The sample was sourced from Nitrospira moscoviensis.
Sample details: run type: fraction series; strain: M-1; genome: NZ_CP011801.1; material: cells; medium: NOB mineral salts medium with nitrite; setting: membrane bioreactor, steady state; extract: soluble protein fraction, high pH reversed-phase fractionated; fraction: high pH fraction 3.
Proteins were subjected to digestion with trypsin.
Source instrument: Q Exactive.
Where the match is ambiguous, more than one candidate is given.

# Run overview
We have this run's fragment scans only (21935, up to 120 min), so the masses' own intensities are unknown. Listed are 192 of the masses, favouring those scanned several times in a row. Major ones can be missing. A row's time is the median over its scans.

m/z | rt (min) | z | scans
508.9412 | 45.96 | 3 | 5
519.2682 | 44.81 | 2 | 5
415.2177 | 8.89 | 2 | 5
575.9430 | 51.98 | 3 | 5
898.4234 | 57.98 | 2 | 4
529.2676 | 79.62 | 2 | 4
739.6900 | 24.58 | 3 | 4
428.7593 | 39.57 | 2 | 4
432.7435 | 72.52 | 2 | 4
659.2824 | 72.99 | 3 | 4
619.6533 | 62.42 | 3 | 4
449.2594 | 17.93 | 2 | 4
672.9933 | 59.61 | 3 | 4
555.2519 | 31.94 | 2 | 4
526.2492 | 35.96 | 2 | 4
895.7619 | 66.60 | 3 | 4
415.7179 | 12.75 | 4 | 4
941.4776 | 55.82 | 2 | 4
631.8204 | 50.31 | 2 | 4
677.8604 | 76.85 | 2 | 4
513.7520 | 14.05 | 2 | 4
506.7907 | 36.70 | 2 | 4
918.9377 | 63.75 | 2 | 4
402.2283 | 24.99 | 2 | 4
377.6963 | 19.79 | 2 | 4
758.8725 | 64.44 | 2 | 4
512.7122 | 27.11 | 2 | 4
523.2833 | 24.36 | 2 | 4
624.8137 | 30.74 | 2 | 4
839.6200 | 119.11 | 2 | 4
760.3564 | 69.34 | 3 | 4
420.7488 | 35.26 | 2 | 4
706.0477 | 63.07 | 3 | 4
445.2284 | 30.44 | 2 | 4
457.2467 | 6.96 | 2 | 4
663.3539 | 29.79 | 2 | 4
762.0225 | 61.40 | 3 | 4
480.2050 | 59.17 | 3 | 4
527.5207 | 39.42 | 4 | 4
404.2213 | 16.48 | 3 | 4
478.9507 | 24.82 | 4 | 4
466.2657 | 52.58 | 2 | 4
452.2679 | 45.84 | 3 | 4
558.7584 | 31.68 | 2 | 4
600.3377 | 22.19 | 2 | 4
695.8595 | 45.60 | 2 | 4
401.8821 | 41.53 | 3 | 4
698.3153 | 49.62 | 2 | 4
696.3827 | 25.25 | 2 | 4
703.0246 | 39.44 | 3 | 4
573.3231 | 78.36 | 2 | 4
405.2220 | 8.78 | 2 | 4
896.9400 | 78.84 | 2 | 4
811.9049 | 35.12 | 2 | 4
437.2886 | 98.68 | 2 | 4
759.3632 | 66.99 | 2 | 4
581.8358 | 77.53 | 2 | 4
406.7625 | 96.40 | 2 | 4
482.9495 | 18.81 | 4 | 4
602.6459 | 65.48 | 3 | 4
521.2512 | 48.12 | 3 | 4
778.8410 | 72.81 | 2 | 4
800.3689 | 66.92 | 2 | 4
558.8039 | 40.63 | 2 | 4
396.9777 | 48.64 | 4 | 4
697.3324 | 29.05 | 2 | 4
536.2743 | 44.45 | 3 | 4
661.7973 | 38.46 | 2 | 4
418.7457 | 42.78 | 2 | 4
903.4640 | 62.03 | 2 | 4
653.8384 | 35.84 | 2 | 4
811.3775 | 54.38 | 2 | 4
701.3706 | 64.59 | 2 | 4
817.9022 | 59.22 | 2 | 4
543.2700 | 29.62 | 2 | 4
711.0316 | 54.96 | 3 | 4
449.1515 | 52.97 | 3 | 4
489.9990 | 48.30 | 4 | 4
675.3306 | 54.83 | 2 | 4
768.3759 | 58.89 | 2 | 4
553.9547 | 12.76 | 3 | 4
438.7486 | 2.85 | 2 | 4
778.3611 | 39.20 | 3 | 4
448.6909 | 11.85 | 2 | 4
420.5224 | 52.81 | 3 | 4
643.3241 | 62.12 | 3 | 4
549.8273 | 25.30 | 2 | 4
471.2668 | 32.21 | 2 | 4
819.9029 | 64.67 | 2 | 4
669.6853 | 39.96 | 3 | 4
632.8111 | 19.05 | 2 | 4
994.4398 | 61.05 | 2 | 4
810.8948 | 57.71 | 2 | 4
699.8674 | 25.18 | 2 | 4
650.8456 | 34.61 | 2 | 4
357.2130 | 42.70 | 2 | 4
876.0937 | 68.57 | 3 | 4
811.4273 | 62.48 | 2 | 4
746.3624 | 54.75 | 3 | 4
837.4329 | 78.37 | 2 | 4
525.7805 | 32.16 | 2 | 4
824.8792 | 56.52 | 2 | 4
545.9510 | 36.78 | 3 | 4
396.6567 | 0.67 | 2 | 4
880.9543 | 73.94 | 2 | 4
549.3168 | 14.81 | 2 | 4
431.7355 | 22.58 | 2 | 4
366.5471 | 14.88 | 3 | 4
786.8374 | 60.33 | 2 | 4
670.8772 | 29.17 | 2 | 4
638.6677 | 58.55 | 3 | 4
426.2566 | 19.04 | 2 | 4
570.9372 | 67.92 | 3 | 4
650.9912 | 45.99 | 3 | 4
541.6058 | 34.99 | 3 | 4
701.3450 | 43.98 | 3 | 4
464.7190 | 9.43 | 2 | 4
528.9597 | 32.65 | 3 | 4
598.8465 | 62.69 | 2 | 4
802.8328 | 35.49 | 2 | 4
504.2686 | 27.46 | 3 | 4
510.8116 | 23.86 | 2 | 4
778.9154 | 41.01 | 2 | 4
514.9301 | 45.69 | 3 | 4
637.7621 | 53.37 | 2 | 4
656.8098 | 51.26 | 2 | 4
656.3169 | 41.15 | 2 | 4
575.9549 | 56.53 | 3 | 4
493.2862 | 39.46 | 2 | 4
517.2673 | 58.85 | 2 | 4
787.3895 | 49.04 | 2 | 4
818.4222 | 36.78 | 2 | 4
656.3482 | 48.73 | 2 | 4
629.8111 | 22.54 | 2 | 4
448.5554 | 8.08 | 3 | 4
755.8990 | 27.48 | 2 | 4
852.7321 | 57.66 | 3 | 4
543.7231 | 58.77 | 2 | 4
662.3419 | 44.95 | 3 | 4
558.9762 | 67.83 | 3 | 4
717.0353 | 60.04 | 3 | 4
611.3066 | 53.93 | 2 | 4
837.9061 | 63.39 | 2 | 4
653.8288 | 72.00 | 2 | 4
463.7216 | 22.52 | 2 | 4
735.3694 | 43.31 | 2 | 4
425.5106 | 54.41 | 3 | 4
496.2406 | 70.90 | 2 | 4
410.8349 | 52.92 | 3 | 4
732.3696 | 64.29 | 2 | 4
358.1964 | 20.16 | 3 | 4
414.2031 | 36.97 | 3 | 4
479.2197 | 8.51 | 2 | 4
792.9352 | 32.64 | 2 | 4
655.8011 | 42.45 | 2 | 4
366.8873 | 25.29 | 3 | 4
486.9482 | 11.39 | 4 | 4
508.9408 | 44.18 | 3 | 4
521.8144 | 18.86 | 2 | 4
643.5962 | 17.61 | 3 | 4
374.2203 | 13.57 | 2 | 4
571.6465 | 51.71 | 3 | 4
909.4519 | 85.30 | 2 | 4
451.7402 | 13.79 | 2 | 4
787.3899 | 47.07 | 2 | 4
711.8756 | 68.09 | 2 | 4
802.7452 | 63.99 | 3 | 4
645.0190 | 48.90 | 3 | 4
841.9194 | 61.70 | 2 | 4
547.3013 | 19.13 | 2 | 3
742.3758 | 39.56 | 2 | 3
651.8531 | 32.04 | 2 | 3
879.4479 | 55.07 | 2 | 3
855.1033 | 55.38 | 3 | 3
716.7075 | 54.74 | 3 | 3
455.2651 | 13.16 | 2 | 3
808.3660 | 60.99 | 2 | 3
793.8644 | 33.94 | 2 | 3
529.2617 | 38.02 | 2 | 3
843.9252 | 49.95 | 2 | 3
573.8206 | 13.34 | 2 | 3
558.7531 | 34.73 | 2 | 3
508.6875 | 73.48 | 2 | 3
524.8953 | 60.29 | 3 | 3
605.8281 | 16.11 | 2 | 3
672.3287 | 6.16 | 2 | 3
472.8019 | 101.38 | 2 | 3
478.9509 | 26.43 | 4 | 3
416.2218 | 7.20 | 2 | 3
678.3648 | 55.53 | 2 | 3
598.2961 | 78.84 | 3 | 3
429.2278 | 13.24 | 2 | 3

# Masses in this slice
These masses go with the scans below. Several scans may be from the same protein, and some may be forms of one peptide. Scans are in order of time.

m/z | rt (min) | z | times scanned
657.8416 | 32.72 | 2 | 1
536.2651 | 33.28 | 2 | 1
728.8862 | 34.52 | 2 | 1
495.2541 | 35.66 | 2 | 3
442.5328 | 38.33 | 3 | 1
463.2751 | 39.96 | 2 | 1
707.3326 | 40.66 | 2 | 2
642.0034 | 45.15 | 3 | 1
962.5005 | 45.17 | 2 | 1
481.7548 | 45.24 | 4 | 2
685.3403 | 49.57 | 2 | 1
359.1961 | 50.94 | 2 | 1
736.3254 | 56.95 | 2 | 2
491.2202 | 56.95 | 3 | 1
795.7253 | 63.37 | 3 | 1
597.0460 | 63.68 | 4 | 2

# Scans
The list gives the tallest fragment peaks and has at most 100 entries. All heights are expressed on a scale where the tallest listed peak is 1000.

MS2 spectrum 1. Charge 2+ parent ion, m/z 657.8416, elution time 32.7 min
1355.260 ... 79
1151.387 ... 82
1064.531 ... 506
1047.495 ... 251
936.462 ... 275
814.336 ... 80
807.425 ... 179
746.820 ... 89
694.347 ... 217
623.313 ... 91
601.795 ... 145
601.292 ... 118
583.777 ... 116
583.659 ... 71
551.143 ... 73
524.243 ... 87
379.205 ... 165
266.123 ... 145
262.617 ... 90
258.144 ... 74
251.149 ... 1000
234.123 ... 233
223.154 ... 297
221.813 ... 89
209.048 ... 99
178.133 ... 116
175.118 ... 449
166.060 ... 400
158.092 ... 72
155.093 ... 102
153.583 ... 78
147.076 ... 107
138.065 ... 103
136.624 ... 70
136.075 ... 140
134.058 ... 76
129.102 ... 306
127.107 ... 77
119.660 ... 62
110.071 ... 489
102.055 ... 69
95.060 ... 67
Proposed peptide: LHQELAVYADR (confident, 99%)
Explained peaks: imm(E) = 102.055; imm(H) = 110.071; imm(Y) = 136.075; y1-17 = 158.092; y1 = 175.118; a2 = 223.154; b2 = 251.149; int. HQ = 266.123; b3 = 379.205; y4 = 524.243; y10^2+ = 601.292; y10^2+ 13C = 601.795; y5 = 623.313; y6 = 694.347; y7 = 807.425; y8 = 936.462; y9-17 = 1047.495; y9 = 1064.531

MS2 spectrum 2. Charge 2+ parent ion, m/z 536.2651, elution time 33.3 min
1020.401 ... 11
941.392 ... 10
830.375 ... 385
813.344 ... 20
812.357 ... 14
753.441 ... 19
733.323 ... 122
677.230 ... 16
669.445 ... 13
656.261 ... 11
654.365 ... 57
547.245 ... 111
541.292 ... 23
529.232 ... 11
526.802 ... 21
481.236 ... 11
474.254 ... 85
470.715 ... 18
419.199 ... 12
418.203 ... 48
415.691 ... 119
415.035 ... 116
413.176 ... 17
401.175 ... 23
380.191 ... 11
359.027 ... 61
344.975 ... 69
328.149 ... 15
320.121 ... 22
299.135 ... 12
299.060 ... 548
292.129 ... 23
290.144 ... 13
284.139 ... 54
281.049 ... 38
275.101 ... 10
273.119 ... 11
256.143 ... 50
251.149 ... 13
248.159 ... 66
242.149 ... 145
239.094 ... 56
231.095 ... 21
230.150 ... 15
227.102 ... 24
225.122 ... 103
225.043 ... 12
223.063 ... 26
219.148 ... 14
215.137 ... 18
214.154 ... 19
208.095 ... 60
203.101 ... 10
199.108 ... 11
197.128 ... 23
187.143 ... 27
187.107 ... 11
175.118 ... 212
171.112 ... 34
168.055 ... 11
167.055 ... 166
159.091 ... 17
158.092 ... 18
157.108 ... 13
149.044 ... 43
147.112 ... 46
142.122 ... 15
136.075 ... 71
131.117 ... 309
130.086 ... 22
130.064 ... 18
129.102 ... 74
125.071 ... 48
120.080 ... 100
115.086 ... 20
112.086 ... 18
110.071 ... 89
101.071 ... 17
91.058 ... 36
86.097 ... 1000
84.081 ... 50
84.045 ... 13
Proposed peptide: LQPWEQDR (probable, 90%)
Explained peaks: imm(E-18) = 84.045; imm(L/I) = 86.097; imm(Q) = 101.071; imm(R-17) = 112.086; y1-18 = 157.108; y1-17 = 158.092; imm(W) = 159.091; y1 = 175.118; a2 = 214.154; b2-17 = 225.122; b2 = 242.149; int. PW-28 = 256.143; y2-17 = 273.119; int. PW = 284.139; y2 = 290.144; y3-17 = 401.175; y6^2+ = 415.691; y3 = 418.203; y7-18^2+ = 470.715; y4-18 = 529.232; y4 = 547.245; int. PWEQD = 656.261; y5 = 733.323; y6-18 = 812.357; y6-17 = 813.344; y6 = 830.375

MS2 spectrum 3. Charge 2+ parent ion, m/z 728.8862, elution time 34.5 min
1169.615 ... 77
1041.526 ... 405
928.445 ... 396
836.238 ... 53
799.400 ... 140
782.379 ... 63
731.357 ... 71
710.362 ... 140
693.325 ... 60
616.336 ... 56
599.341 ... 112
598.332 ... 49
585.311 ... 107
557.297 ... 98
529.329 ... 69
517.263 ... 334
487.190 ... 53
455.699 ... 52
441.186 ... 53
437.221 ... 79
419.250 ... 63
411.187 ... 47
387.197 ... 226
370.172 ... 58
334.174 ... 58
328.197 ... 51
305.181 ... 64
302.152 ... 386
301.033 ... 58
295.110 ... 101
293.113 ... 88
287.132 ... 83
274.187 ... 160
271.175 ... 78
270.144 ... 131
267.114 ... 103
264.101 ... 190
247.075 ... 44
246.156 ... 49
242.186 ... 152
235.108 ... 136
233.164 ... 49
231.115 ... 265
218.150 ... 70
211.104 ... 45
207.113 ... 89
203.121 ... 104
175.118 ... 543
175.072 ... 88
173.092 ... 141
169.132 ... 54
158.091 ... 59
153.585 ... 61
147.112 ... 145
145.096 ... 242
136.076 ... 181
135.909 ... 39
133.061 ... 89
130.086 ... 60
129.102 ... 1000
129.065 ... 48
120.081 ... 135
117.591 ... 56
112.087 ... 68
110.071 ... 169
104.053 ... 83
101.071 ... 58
Proposed peptide: SSLKIEQNGLPDR (confident, 99%)
Explained peaks: imm(Q) = 101.071; imm(R-17) = 112.087; y1-17 = 158.091; b2 = 175.072; y1 = 175.118; b3-18 = 270.144; y3-17 = 370.172; y3 = 387.197; b5 = 529.329; y5 = 557.297; y10^2+ = 585.311; y7-17 = 782.379; y7 = 799.400; y8 = 928.445; y9 = 1041.526; y10 = 1169.615

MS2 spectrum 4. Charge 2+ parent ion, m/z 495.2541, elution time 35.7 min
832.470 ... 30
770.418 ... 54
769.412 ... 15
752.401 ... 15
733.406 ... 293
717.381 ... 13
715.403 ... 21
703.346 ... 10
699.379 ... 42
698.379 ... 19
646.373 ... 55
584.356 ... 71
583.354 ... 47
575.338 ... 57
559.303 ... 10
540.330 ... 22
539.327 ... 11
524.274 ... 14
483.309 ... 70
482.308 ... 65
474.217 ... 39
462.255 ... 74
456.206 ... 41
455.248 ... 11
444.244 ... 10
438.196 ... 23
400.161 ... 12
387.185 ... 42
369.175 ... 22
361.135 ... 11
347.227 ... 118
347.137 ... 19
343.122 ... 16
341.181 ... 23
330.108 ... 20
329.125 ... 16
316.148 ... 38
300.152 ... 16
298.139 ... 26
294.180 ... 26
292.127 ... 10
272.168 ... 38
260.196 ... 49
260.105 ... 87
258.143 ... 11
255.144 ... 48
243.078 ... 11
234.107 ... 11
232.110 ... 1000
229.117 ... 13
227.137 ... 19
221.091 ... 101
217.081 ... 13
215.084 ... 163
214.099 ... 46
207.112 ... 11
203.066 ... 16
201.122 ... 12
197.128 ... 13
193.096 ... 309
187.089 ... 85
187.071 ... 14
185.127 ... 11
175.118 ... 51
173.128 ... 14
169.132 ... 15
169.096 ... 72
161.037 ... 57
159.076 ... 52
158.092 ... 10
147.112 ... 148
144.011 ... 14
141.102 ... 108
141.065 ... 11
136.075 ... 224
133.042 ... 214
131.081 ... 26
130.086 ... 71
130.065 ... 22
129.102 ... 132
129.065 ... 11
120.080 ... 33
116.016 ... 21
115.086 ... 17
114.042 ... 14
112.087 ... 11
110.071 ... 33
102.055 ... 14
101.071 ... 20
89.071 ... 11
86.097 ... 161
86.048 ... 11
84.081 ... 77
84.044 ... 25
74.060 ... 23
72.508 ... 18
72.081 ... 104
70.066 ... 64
Proposed peptide: GYADTPLPR (confident, 99%)
Explained peaks: imm(P) = 70.066; imm(T) = 74.060; imm(L/I) = 86.097; imm(R-17) = 112.087; imm(Y) = 136.075; y1-17 = 158.092; y1 = 175.118; a2 = 193.096; b2 = 221.091; y2-17 = 255.144; y2 = 272.168; b3 = 292.127; y6-17^2+ = 341.181; y4 = 482.308; y5 = 583.354; y6 = 698.379; y7-17 = 752.401; y7 = 769.412

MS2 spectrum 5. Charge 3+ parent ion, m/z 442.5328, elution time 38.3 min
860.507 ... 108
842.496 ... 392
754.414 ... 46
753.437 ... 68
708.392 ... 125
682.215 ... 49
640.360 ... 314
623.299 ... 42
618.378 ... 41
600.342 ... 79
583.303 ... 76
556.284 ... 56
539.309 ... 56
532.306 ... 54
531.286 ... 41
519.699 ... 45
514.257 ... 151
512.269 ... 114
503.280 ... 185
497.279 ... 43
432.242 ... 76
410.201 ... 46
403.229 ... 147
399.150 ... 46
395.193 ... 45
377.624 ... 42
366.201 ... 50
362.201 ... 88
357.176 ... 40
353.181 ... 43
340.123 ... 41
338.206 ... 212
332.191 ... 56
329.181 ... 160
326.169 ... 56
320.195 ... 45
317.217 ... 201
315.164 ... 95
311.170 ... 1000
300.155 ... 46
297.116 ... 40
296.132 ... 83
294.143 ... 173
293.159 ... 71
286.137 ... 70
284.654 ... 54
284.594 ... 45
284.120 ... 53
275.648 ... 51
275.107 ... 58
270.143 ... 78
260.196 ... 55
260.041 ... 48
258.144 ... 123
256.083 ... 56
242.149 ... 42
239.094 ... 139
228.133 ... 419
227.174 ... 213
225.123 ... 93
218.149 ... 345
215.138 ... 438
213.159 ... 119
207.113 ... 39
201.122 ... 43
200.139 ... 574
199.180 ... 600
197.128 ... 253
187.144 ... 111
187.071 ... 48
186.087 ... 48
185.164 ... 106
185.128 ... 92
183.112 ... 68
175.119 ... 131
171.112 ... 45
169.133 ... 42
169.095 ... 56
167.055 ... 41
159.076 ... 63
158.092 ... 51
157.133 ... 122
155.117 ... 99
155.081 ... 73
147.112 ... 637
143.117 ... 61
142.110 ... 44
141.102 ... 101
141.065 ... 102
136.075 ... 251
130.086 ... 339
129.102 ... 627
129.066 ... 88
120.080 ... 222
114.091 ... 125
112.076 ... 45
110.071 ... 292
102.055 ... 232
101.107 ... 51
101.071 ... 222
Proposed peptide: LTTEM(+15.99)AETEER (possible, 60%)
Explained peaks: imm(E) = 102.055; y1-17 = 158.092; y1 = 175.119; a2 = 187.144; b2-18 = 197.128; b2 = 215.138

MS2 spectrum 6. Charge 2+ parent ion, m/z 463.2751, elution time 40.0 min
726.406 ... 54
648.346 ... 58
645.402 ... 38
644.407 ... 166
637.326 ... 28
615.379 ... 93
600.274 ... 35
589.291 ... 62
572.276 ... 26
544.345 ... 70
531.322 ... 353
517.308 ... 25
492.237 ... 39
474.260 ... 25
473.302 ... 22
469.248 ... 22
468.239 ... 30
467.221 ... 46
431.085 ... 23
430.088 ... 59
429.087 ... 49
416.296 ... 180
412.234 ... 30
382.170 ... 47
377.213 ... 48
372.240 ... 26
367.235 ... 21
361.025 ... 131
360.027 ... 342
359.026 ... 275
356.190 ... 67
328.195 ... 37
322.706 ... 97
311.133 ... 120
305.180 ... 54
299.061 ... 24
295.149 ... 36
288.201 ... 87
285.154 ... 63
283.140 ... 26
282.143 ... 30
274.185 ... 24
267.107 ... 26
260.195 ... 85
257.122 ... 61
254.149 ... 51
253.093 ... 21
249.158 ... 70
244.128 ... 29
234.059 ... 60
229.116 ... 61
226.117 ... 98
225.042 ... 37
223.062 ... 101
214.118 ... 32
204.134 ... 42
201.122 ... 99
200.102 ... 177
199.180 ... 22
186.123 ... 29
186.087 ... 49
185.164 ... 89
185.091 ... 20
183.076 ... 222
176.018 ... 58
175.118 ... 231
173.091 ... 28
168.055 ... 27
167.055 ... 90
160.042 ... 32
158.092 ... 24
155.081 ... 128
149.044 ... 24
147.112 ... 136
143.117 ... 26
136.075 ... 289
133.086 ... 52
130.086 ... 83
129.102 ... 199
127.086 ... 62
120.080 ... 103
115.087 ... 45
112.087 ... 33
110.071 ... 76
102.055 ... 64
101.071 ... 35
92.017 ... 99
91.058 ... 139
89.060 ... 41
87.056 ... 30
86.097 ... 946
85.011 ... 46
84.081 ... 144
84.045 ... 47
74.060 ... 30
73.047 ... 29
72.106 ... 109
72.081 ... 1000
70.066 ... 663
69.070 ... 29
Proposed peptide: (-17.03)-QAVIDKLR (confident, 99%)
Explained peaks: imm(V) = 72.081; a1 = 84.045; imm(K-17) = 84.081; imm(L/I) = 86.097; imm(Q) = 101.071; imm(R-17) = 112.087; a2 = 155.081; y1-17 = 158.092; y1 = 175.118; b2 = 183.076; a3 = 254.149; b3 = 282.143; y2 = 288.201; y5^2+ = 322.706; y6^2+ = 372.240; b4-18 = 377.213; y3 = 416.296; y4 = 531.322; y5 = 644.407

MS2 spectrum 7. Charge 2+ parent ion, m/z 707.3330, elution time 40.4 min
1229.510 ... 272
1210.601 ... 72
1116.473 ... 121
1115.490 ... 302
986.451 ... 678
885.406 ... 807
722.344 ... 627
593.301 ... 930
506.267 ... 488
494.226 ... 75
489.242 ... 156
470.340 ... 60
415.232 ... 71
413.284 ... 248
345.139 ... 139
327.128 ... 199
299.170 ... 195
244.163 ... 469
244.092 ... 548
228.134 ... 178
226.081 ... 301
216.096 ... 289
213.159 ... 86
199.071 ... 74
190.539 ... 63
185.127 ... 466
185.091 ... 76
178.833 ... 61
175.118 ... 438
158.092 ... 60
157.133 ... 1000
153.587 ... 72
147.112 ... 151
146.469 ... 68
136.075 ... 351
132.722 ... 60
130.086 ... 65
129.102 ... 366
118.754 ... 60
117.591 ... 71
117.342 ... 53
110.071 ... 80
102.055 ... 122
Proposed peptide: ALNETYESPYAR (confident, 99%)
Explained peaks: imm(E) = 102.055; imm(Y) = 136.075; a2 = 157.133; y1-17 = 158.092; y1 = 175.118; int. SP = 185.091; b2 = 185.127; int. NE-28 = 216.096; int. NE-18 = 226.081; int. LN = 228.134; int. NE = 244.092; b3 = 299.170; int. NET-18 = 327.128; int. NET = 345.139; y4-17 = 489.242; y4 = 506.267; y5 = 593.301; y6 = 722.344; y7 = 885.406; y8 = 986.451; y9 = 1115.490

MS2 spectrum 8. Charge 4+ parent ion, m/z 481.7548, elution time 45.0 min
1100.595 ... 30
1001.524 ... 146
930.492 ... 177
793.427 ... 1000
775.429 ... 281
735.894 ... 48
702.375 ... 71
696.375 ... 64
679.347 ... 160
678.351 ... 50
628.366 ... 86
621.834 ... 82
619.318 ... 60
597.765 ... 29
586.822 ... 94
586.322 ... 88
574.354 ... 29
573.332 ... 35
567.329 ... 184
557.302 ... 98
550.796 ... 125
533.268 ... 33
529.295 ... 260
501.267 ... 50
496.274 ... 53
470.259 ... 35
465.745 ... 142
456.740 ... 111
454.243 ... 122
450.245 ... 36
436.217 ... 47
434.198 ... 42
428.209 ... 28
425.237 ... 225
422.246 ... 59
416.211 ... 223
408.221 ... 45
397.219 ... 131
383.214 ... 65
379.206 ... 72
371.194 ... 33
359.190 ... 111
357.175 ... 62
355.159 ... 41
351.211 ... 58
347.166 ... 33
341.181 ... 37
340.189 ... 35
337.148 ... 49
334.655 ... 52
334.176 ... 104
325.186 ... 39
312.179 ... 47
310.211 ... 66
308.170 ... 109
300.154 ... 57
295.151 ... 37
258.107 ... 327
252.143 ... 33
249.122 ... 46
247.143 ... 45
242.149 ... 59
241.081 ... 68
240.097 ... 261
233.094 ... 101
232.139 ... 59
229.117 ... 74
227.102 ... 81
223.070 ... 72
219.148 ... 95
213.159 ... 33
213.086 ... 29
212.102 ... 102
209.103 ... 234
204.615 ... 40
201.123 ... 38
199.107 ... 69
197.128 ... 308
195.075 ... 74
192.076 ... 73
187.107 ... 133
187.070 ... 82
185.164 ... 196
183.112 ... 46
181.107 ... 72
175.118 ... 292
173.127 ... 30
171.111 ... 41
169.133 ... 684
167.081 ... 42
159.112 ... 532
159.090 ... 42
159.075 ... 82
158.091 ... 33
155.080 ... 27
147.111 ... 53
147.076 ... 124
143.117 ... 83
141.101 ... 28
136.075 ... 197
Proposed peptide: EQPVLDAAVAHPELAAHR (confident, 99%)
Explained peaks: y1-17 = 158.091; y1 = 175.118; b2-18 = 240.097; b2-17 = 241.081; int. AAV = 242.149; b2 = 258.107; y2-17 = 295.151; int. LDA = 300.154; int. VAH = 308.170; int. PVL = 310.211; y2 = 312.179; int. QPV = 325.186; b3-18 = 337.148; b3 = 355.159; int. DAAV = 357.175; int. LDAA = 371.194; int. AVAH = 379.206; y3 = 383.214; y7^2+ = 397.219; int. PVLD = 425.237; b4-18 = 436.217; y4 = 454.243; y8-18^2+ = 456.740; y8^2+ = 465.745; int. PVLDA = 496.274; y9^2+ = 501.267; y10^2+ = 550.796; y5 = 567.329; y11^2+ = 586.322; y11^2+ 13C = 586.822; int. PELAAH = 619.318; y12^2+ = 621.834; b13^2+ = 679.347; y6 = 696.375; b14^2+ = 735.894; y7-18 = 775.429; y7 = 793.427; y8 = 930.492; y9 = 1001.524; y10 = 1100.595

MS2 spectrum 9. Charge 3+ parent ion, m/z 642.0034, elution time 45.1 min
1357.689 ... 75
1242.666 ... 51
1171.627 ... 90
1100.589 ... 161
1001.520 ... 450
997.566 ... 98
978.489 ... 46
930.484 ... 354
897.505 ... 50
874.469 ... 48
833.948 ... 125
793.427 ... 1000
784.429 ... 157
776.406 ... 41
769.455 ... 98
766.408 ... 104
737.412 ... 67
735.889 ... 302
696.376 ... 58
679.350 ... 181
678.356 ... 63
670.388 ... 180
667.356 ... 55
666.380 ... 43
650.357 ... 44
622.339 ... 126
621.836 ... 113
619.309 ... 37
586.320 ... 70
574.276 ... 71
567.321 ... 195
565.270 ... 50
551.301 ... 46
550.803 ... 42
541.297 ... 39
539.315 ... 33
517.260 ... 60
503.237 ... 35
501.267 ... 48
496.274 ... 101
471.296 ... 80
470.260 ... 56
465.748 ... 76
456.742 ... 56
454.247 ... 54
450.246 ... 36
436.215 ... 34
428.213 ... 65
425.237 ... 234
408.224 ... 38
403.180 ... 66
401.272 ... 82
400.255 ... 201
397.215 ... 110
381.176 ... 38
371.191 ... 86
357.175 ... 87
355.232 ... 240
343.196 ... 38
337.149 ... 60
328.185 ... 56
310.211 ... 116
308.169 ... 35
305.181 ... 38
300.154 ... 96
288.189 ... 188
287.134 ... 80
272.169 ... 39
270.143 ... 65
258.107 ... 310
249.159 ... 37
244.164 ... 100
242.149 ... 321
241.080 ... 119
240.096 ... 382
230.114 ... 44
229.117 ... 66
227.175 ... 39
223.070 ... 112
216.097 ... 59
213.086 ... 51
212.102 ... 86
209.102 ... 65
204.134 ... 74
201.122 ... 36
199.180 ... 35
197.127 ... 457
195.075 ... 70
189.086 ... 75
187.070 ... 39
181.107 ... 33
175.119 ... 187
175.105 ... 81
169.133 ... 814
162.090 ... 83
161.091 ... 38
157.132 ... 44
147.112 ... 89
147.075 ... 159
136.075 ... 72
The same neutral mass as scan 8, in a different charge state and at about the same time. Shared peaks include that scan's y8, y8^2+, y9, y9^2+, y10, y10^2+, y11^2+ and y12^2+.
Proposed peptide: EQPVLDAAVAHPELAAHR (confident, 99%)
Explained peaks: int. PV-28 = 169.133; y1 = 175.119; int. AH-28 = 181.107; int. DA = 187.070; int. PV = 197.127; int. LD-28 = 201.122; int. AH = 209.102; int. LD = 229.117; a2 = 230.114; b2-18 = 240.096; b2-17 = 241.080; int. AAV = 242.149; b2 = 258.107; int. LDA = 300.154; int. VAH = 308.169; int. PVL = 310.211; int. VLD = 328.185; b3-18 = 337.149; int. DAAV = 357.175; int. LDAA = 371.191; y7^2+ = 397.215; int. PVLD = 425.237; b4-18 = 436.215; y4 = 454.247; y8-18^2+ = 456.742; y8^2+ = 465.748; int. PVLDA = 496.274; y9^2+ = 501.267; a5 = 539.315; y10^2+ = 550.803; y10^2+ 13C = 551.301; b5 = 567.321; y11^2+ = 586.320; y12^2+ = 621.836; y12^2+ 13C = 622.339; y6-18 = 678.356; b13^2+ = 679.350; y6 = 696.376; b14^2+ = 735.889; y7-17 = 776.406; y7 = 793.427; y16^2+ = 833.948; y8 = 930.484; y9 = 1001.520; y10 = 1100.589; y11 = 1171.627; y12 = 1242.666; b13 = 1357.689
Further peaks fit a co-eluting peptide: STVDLVAQAPVGK (2+, m/z 642.86): y1 = 147.112; b2 = 189.086; y2 = 204.134; y4 = 400.255; b4 = 403.180; y7 = 670.388; y8 = 769.455; y10 = 997.566

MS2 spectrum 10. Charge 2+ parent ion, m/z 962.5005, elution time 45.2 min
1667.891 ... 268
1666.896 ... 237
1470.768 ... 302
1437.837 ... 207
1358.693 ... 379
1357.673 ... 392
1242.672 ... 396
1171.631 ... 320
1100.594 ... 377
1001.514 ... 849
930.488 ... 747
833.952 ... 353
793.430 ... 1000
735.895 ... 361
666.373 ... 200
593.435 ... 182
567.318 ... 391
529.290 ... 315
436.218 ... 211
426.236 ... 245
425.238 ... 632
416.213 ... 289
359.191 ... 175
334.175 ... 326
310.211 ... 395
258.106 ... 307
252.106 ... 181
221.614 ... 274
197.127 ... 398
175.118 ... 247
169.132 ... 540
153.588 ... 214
The same neutral mass as scan 9, in a different charge state and at about the same time. Recurring here: scan 9's y1, y7, y8, y9, y10, y11, y12 and y16^2+.
Proposed peptide: EQPVLDAAVAHPELAAHR (confident, 99%)
Explained peaks: int. PV-28 = 169.132; y1 = 175.118; int. PV = 197.127; b2 = 258.106; int. PVL = 310.211; int. PVLD = 425.238; b4-18 = 436.218; b5 = 567.318; y7 = 793.430; y16^2+ = 833.952; y8 = 930.488; y9 = 1001.514; y10 = 1100.594; y11 = 1171.631; y12 = 1242.672; b13 = 1357.673; b14 = 1470.768; y16 = 1666.896; y16 13C = 1667.891

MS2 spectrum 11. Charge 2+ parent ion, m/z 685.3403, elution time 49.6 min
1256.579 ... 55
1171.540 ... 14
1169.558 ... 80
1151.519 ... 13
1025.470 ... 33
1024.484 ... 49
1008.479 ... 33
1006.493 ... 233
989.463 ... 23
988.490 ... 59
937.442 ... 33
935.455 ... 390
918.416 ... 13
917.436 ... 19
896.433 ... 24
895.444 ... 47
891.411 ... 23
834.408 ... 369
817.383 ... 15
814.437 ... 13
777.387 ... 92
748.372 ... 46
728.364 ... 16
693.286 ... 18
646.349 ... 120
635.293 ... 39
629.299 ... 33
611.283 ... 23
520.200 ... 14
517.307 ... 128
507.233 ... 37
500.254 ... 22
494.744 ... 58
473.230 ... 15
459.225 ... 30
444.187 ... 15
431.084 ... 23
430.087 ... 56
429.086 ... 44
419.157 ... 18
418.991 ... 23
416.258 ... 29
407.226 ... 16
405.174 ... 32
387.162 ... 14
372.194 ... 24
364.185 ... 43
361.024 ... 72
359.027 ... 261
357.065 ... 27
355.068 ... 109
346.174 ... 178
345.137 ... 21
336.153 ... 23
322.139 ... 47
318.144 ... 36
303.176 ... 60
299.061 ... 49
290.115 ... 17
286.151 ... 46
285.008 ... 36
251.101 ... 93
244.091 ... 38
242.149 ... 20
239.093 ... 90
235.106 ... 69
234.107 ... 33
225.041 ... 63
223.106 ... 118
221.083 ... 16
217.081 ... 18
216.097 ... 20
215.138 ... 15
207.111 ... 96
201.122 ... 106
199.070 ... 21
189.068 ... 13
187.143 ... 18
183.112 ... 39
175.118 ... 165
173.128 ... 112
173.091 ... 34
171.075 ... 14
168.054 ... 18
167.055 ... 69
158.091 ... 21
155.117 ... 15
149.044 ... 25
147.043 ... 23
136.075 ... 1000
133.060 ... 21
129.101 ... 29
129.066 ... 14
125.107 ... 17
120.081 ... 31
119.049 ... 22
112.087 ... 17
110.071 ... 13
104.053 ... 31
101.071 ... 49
Proposed peptide: LSYATGMETIQR (confident, 99%)
Explained peaks: imm(Q) = 101.071; imm(M) = 104.053; imm(R-17) = 112.087; imm(Y) = 136.075; y1-17 = 158.091; int. AT = 173.091; a2 = 173.128; y1 = 175.118; b2-18 = 183.112; int. TI-28 = 187.143; int. GM = 189.068; b2 = 201.122; int. YA-28 = 207.111; int. TI = 215.138; int. SY-28 = 223.106; int. YA = 235.106; int. IQ = 242.149; int. SY = 251.101; y2-17 = 286.151; int. TGM = 290.115; y2 = 303.176; int. YAT-18 = 318.144; int. SYA = 322.139; int. YAT = 336.153; b3-18 = 346.174; b3 = 364.185; y3 = 416.258; int. TGME = 419.157; y8-18^2+ = 459.225; y9-18^2+ = 494.744; y4 = 517.307; y5 = 646.349; y6 = 777.387; y7-17 = 817.383; y7 = 834.408; y8 = 935.455; y9-18 = 988.490; y9-17 = 989.463; y9 = 1006.493; y10 = 1169.558; y11 = 1256.579

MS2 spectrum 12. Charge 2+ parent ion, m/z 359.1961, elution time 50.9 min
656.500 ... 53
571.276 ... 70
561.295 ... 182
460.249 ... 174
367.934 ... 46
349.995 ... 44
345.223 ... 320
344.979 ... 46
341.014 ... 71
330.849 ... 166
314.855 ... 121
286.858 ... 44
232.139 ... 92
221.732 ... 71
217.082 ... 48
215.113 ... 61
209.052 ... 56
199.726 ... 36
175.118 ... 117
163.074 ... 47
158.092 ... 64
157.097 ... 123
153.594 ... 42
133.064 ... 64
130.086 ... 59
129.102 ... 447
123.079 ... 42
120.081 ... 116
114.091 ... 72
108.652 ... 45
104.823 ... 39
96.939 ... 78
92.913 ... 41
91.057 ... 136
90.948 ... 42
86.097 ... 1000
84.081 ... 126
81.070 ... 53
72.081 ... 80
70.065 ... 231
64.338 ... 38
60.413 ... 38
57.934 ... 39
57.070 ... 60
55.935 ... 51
Proposed peptide: no reliable match

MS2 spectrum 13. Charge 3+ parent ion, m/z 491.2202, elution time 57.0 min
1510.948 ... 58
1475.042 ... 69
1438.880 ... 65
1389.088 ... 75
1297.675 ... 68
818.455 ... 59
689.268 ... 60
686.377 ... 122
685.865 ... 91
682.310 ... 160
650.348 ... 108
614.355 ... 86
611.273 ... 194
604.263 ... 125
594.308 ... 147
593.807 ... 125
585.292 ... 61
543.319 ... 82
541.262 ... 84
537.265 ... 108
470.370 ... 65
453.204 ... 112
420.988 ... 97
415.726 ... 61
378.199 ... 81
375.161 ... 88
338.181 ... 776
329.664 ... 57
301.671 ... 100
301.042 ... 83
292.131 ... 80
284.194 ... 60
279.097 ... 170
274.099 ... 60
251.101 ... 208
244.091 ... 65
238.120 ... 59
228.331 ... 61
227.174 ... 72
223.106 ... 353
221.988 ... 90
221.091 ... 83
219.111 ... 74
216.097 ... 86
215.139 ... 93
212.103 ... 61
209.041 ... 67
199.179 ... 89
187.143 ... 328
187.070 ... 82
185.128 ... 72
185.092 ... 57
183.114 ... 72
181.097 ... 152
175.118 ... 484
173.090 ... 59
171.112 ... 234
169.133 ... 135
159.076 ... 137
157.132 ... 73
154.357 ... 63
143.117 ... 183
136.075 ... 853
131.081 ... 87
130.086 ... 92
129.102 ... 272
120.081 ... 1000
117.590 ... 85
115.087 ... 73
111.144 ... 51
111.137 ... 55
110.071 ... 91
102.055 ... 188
Proposed peptide: SYYQTFASADYR (confident, 99%)
Explained peaks: imm(F) = 120.081; int. AS-28 = 131.081; imm(Y) = 136.075; int. AS = 159.076; y1 = 175.118; int. AD = 187.070; int. FA = 219.111; a2 = 223.106; b2 = 251.101; int. SAD = 274.099; int. DY = 279.097; y2 = 338.181; y3 = 453.204; y5 = 611.273; y6 = 682.310

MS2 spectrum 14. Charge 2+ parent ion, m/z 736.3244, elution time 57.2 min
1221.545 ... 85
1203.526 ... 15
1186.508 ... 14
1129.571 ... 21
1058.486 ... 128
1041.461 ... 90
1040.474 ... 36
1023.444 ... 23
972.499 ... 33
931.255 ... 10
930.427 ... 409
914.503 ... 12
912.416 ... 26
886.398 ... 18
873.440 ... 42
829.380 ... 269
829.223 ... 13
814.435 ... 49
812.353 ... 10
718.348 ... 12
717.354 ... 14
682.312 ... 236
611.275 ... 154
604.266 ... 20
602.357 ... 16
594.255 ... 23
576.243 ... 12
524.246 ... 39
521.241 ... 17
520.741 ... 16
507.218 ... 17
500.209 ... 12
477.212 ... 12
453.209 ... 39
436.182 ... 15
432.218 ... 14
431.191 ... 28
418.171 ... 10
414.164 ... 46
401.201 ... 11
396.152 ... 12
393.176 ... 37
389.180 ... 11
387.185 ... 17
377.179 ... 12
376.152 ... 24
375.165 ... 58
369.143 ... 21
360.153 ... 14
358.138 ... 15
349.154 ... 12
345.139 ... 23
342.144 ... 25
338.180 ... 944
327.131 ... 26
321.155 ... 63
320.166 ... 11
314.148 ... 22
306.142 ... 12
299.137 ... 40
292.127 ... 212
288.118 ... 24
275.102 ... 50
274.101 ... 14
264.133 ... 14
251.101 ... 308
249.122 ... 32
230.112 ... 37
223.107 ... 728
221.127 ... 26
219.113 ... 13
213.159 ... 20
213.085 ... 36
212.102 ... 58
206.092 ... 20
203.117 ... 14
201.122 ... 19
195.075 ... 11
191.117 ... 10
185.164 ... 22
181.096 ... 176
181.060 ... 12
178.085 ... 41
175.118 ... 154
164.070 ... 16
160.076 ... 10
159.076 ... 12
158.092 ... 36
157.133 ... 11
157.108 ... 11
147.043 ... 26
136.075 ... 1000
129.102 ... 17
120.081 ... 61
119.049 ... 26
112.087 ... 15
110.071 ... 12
The same neutral mass as scan 13, in a different charge state and at about the same time. The peaks in common include that scan's b2, y1, y2, y3, y5 and y6.
Proposed peptide: SYYQTFASADYR (confident, 99%)
Explained peaks: imm(R-17) = 112.087; imm(F) = 120.081; imm(Y) = 136.075; y1-18 = 157.108; y1-17 = 158.092; int. AS = 159.076; y1 = 175.118; int. FA-28 = 191.117; int. QT-18 = 212.102; int. FA = 219.113; int. TF-28 = 221.127; a2 = 223.107; int. QT = 230.112; int. TF = 249.122; b2 = 251.101; int. YQ-28 = 264.133; int. SAD = 274.101; int. YQ = 292.127; int. YY-28 = 299.137; int. FAS = 306.142; y2-17 = 321.155; int. YY = 327.131; y2 = 338.180; int. ASAD = 345.139; int. YQT-18 = 375.165; int. QTF = 377.179; int. YQT = 393.176; b3-18 = 396.152; b3 = 414.164; y3-17 = 436.182; y3 = 453.209; y4-17 = 507.218; y9-18^2+ = 520.741; y9-18^2+ 13C = 521.241; y4 = 524.246; y5 = 611.275; y6 = 682.312; y7-17 = 812.353; y7 = 829.380; y8-18 = 912.416; y8 = 930.427; y9-18 = 1040.474; y9-17 = 1041.461; y9 = 1058.486; y10-18 = 1203.526; y10 = 1221.545

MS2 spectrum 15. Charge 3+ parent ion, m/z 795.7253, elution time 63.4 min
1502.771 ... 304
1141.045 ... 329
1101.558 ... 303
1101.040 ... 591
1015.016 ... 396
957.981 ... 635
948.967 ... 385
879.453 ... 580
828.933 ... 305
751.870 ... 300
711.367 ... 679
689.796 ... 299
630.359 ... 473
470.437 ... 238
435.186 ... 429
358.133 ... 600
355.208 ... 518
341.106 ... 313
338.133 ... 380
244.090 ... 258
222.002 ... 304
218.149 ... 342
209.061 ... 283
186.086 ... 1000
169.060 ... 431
Proposed peptide: NAGDIEEEYLRPNLSESLHAK (probable, 90%)
Explained peaks: b2-17 = 169.060; b2 = 186.086; y2 = 218.149; int. AGD = 244.090; b4-17 = 341.106; y3 = 355.208; b4 = 358.133; y14^2+ = 828.933; y16-18^2+ = 948.967; y16^2+ = 957.981

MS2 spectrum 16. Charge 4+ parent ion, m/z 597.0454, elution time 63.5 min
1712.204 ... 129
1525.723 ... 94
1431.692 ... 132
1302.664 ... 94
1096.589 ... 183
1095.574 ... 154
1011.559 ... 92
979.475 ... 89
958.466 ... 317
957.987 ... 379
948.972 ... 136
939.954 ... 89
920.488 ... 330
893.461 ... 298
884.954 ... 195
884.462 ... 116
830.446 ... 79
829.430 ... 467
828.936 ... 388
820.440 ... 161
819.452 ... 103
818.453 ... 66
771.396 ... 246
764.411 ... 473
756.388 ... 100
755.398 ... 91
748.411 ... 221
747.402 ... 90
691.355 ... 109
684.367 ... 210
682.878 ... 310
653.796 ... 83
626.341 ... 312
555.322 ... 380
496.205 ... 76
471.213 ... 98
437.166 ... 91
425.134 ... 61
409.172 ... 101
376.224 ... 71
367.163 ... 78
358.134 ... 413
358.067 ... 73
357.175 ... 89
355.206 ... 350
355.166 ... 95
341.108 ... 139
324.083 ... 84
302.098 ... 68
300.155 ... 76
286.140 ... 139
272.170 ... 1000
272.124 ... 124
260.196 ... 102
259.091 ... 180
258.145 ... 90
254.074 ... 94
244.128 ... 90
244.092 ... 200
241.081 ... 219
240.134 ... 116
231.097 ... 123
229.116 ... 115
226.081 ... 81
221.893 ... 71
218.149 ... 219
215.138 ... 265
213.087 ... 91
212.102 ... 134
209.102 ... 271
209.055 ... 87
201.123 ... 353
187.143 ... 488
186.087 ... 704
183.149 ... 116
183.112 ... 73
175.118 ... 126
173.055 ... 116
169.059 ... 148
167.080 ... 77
Same neutral mass as scan 15, at another charge and at about the same time. Recurring here: scan 15's b2, b4, y2, y3 and y14^2+.
Proposed peptide: NAGDIEEEYLRPNLSESLHAK (confident, 99%)
Explained peaks: b2-17 = 169.059; int. GD = 173.055; b2 = 186.087; y2-17 = 201.123; int. HA = 209.102; int. PN = 212.102; y2 = 218.149; b3-17 = 226.081; int. DI = 229.116; int. EE-28 = 231.097; int. EE-18 = 241.081; int. AGD = 244.092; int. EE = 259.091; int. GDI = 286.140; b4-17 = 341.108; y3 = 355.206; int. AGDI = 357.175; b4 = 358.134; b5 = 471.213; y5 = 555.322; y11^2+ = 626.341; y12^2+ = 682.878; y6 = 684.367; y13^2+ = 764.411; y7 = 771.396; y14^2+ = 828.936; y15^2+ = 893.461; y16-18^2+ = 948.972; y10 = 1095.574

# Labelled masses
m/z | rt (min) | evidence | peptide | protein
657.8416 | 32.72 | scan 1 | LHQELAVYADR | Stress-induced protein (A0A0K2GD28)
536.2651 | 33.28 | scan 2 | LQPWEQDR | Uncharacterized protein (A0A0K2GIL4)
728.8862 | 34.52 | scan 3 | SSLKIEQNGLPDR | Transcriptional regulator, MarR family (A0A0K2GGW6)
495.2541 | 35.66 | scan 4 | GYADTPLPR | Uncharacterized protein (A0A0K2GIL4)
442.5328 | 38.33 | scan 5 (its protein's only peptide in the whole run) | LTTEM(+15.99)AETEER (uncertain) | histidine kinase (A0A0K2GD94), if the peptide is right (rests on one peptide)
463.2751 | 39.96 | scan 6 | (-17.03)-QAVIDKLR | aspC
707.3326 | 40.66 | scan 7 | ALNETYESPYAR | Uncharacterized protein (A0A0K2GIL4)
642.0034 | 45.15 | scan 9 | EQPVLDAAVAHPELAAHR | Uncharacterized protein (A0A0K2GIL4)
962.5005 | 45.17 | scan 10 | EQPVLDAAVAHPELAAHR | Uncharacterized protein (A0A0K2GIL4)
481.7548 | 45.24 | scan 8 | EQPVLDAAVAHPELAAHR | Uncharacterized protein (A0A0K2GIL4)
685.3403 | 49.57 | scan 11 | LSYATGMETIQR | aspC
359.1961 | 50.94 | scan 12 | unassigned | -
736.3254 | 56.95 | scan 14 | SYYQTFASADYR | Uncharacterized protein (A0A0K2GIL4)
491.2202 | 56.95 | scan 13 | SYYQTFASADYR | Uncharacterized protein (A0A0K2GIL4)
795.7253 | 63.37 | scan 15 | NAGDIEEEYLRPNLSESLHAK | Uncharacterized protein (A0A0K2GIL4)
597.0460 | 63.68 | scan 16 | NAGDIEEEYLRPNLSESLHAK | Uncharacterized protein (A0A0K2GIL4)

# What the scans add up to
- Scans 2, 4, 7, 8, 9, 10, 13, 14, 15 and 16: 6 peptides of Uncharacterized protein (NITMOv2_4428, A0A0K2GIL4). These scans cover residues 39-50, 78-86, 133-150, 191-211, 380-387 and 395-406 of its 486 residues.
- Scans 6 and 11: 2 peptides of Aminotransferase (aspC, A0A0K2GBZ8). These scans cover residues 74-81 and 373-384 of its 398 residues.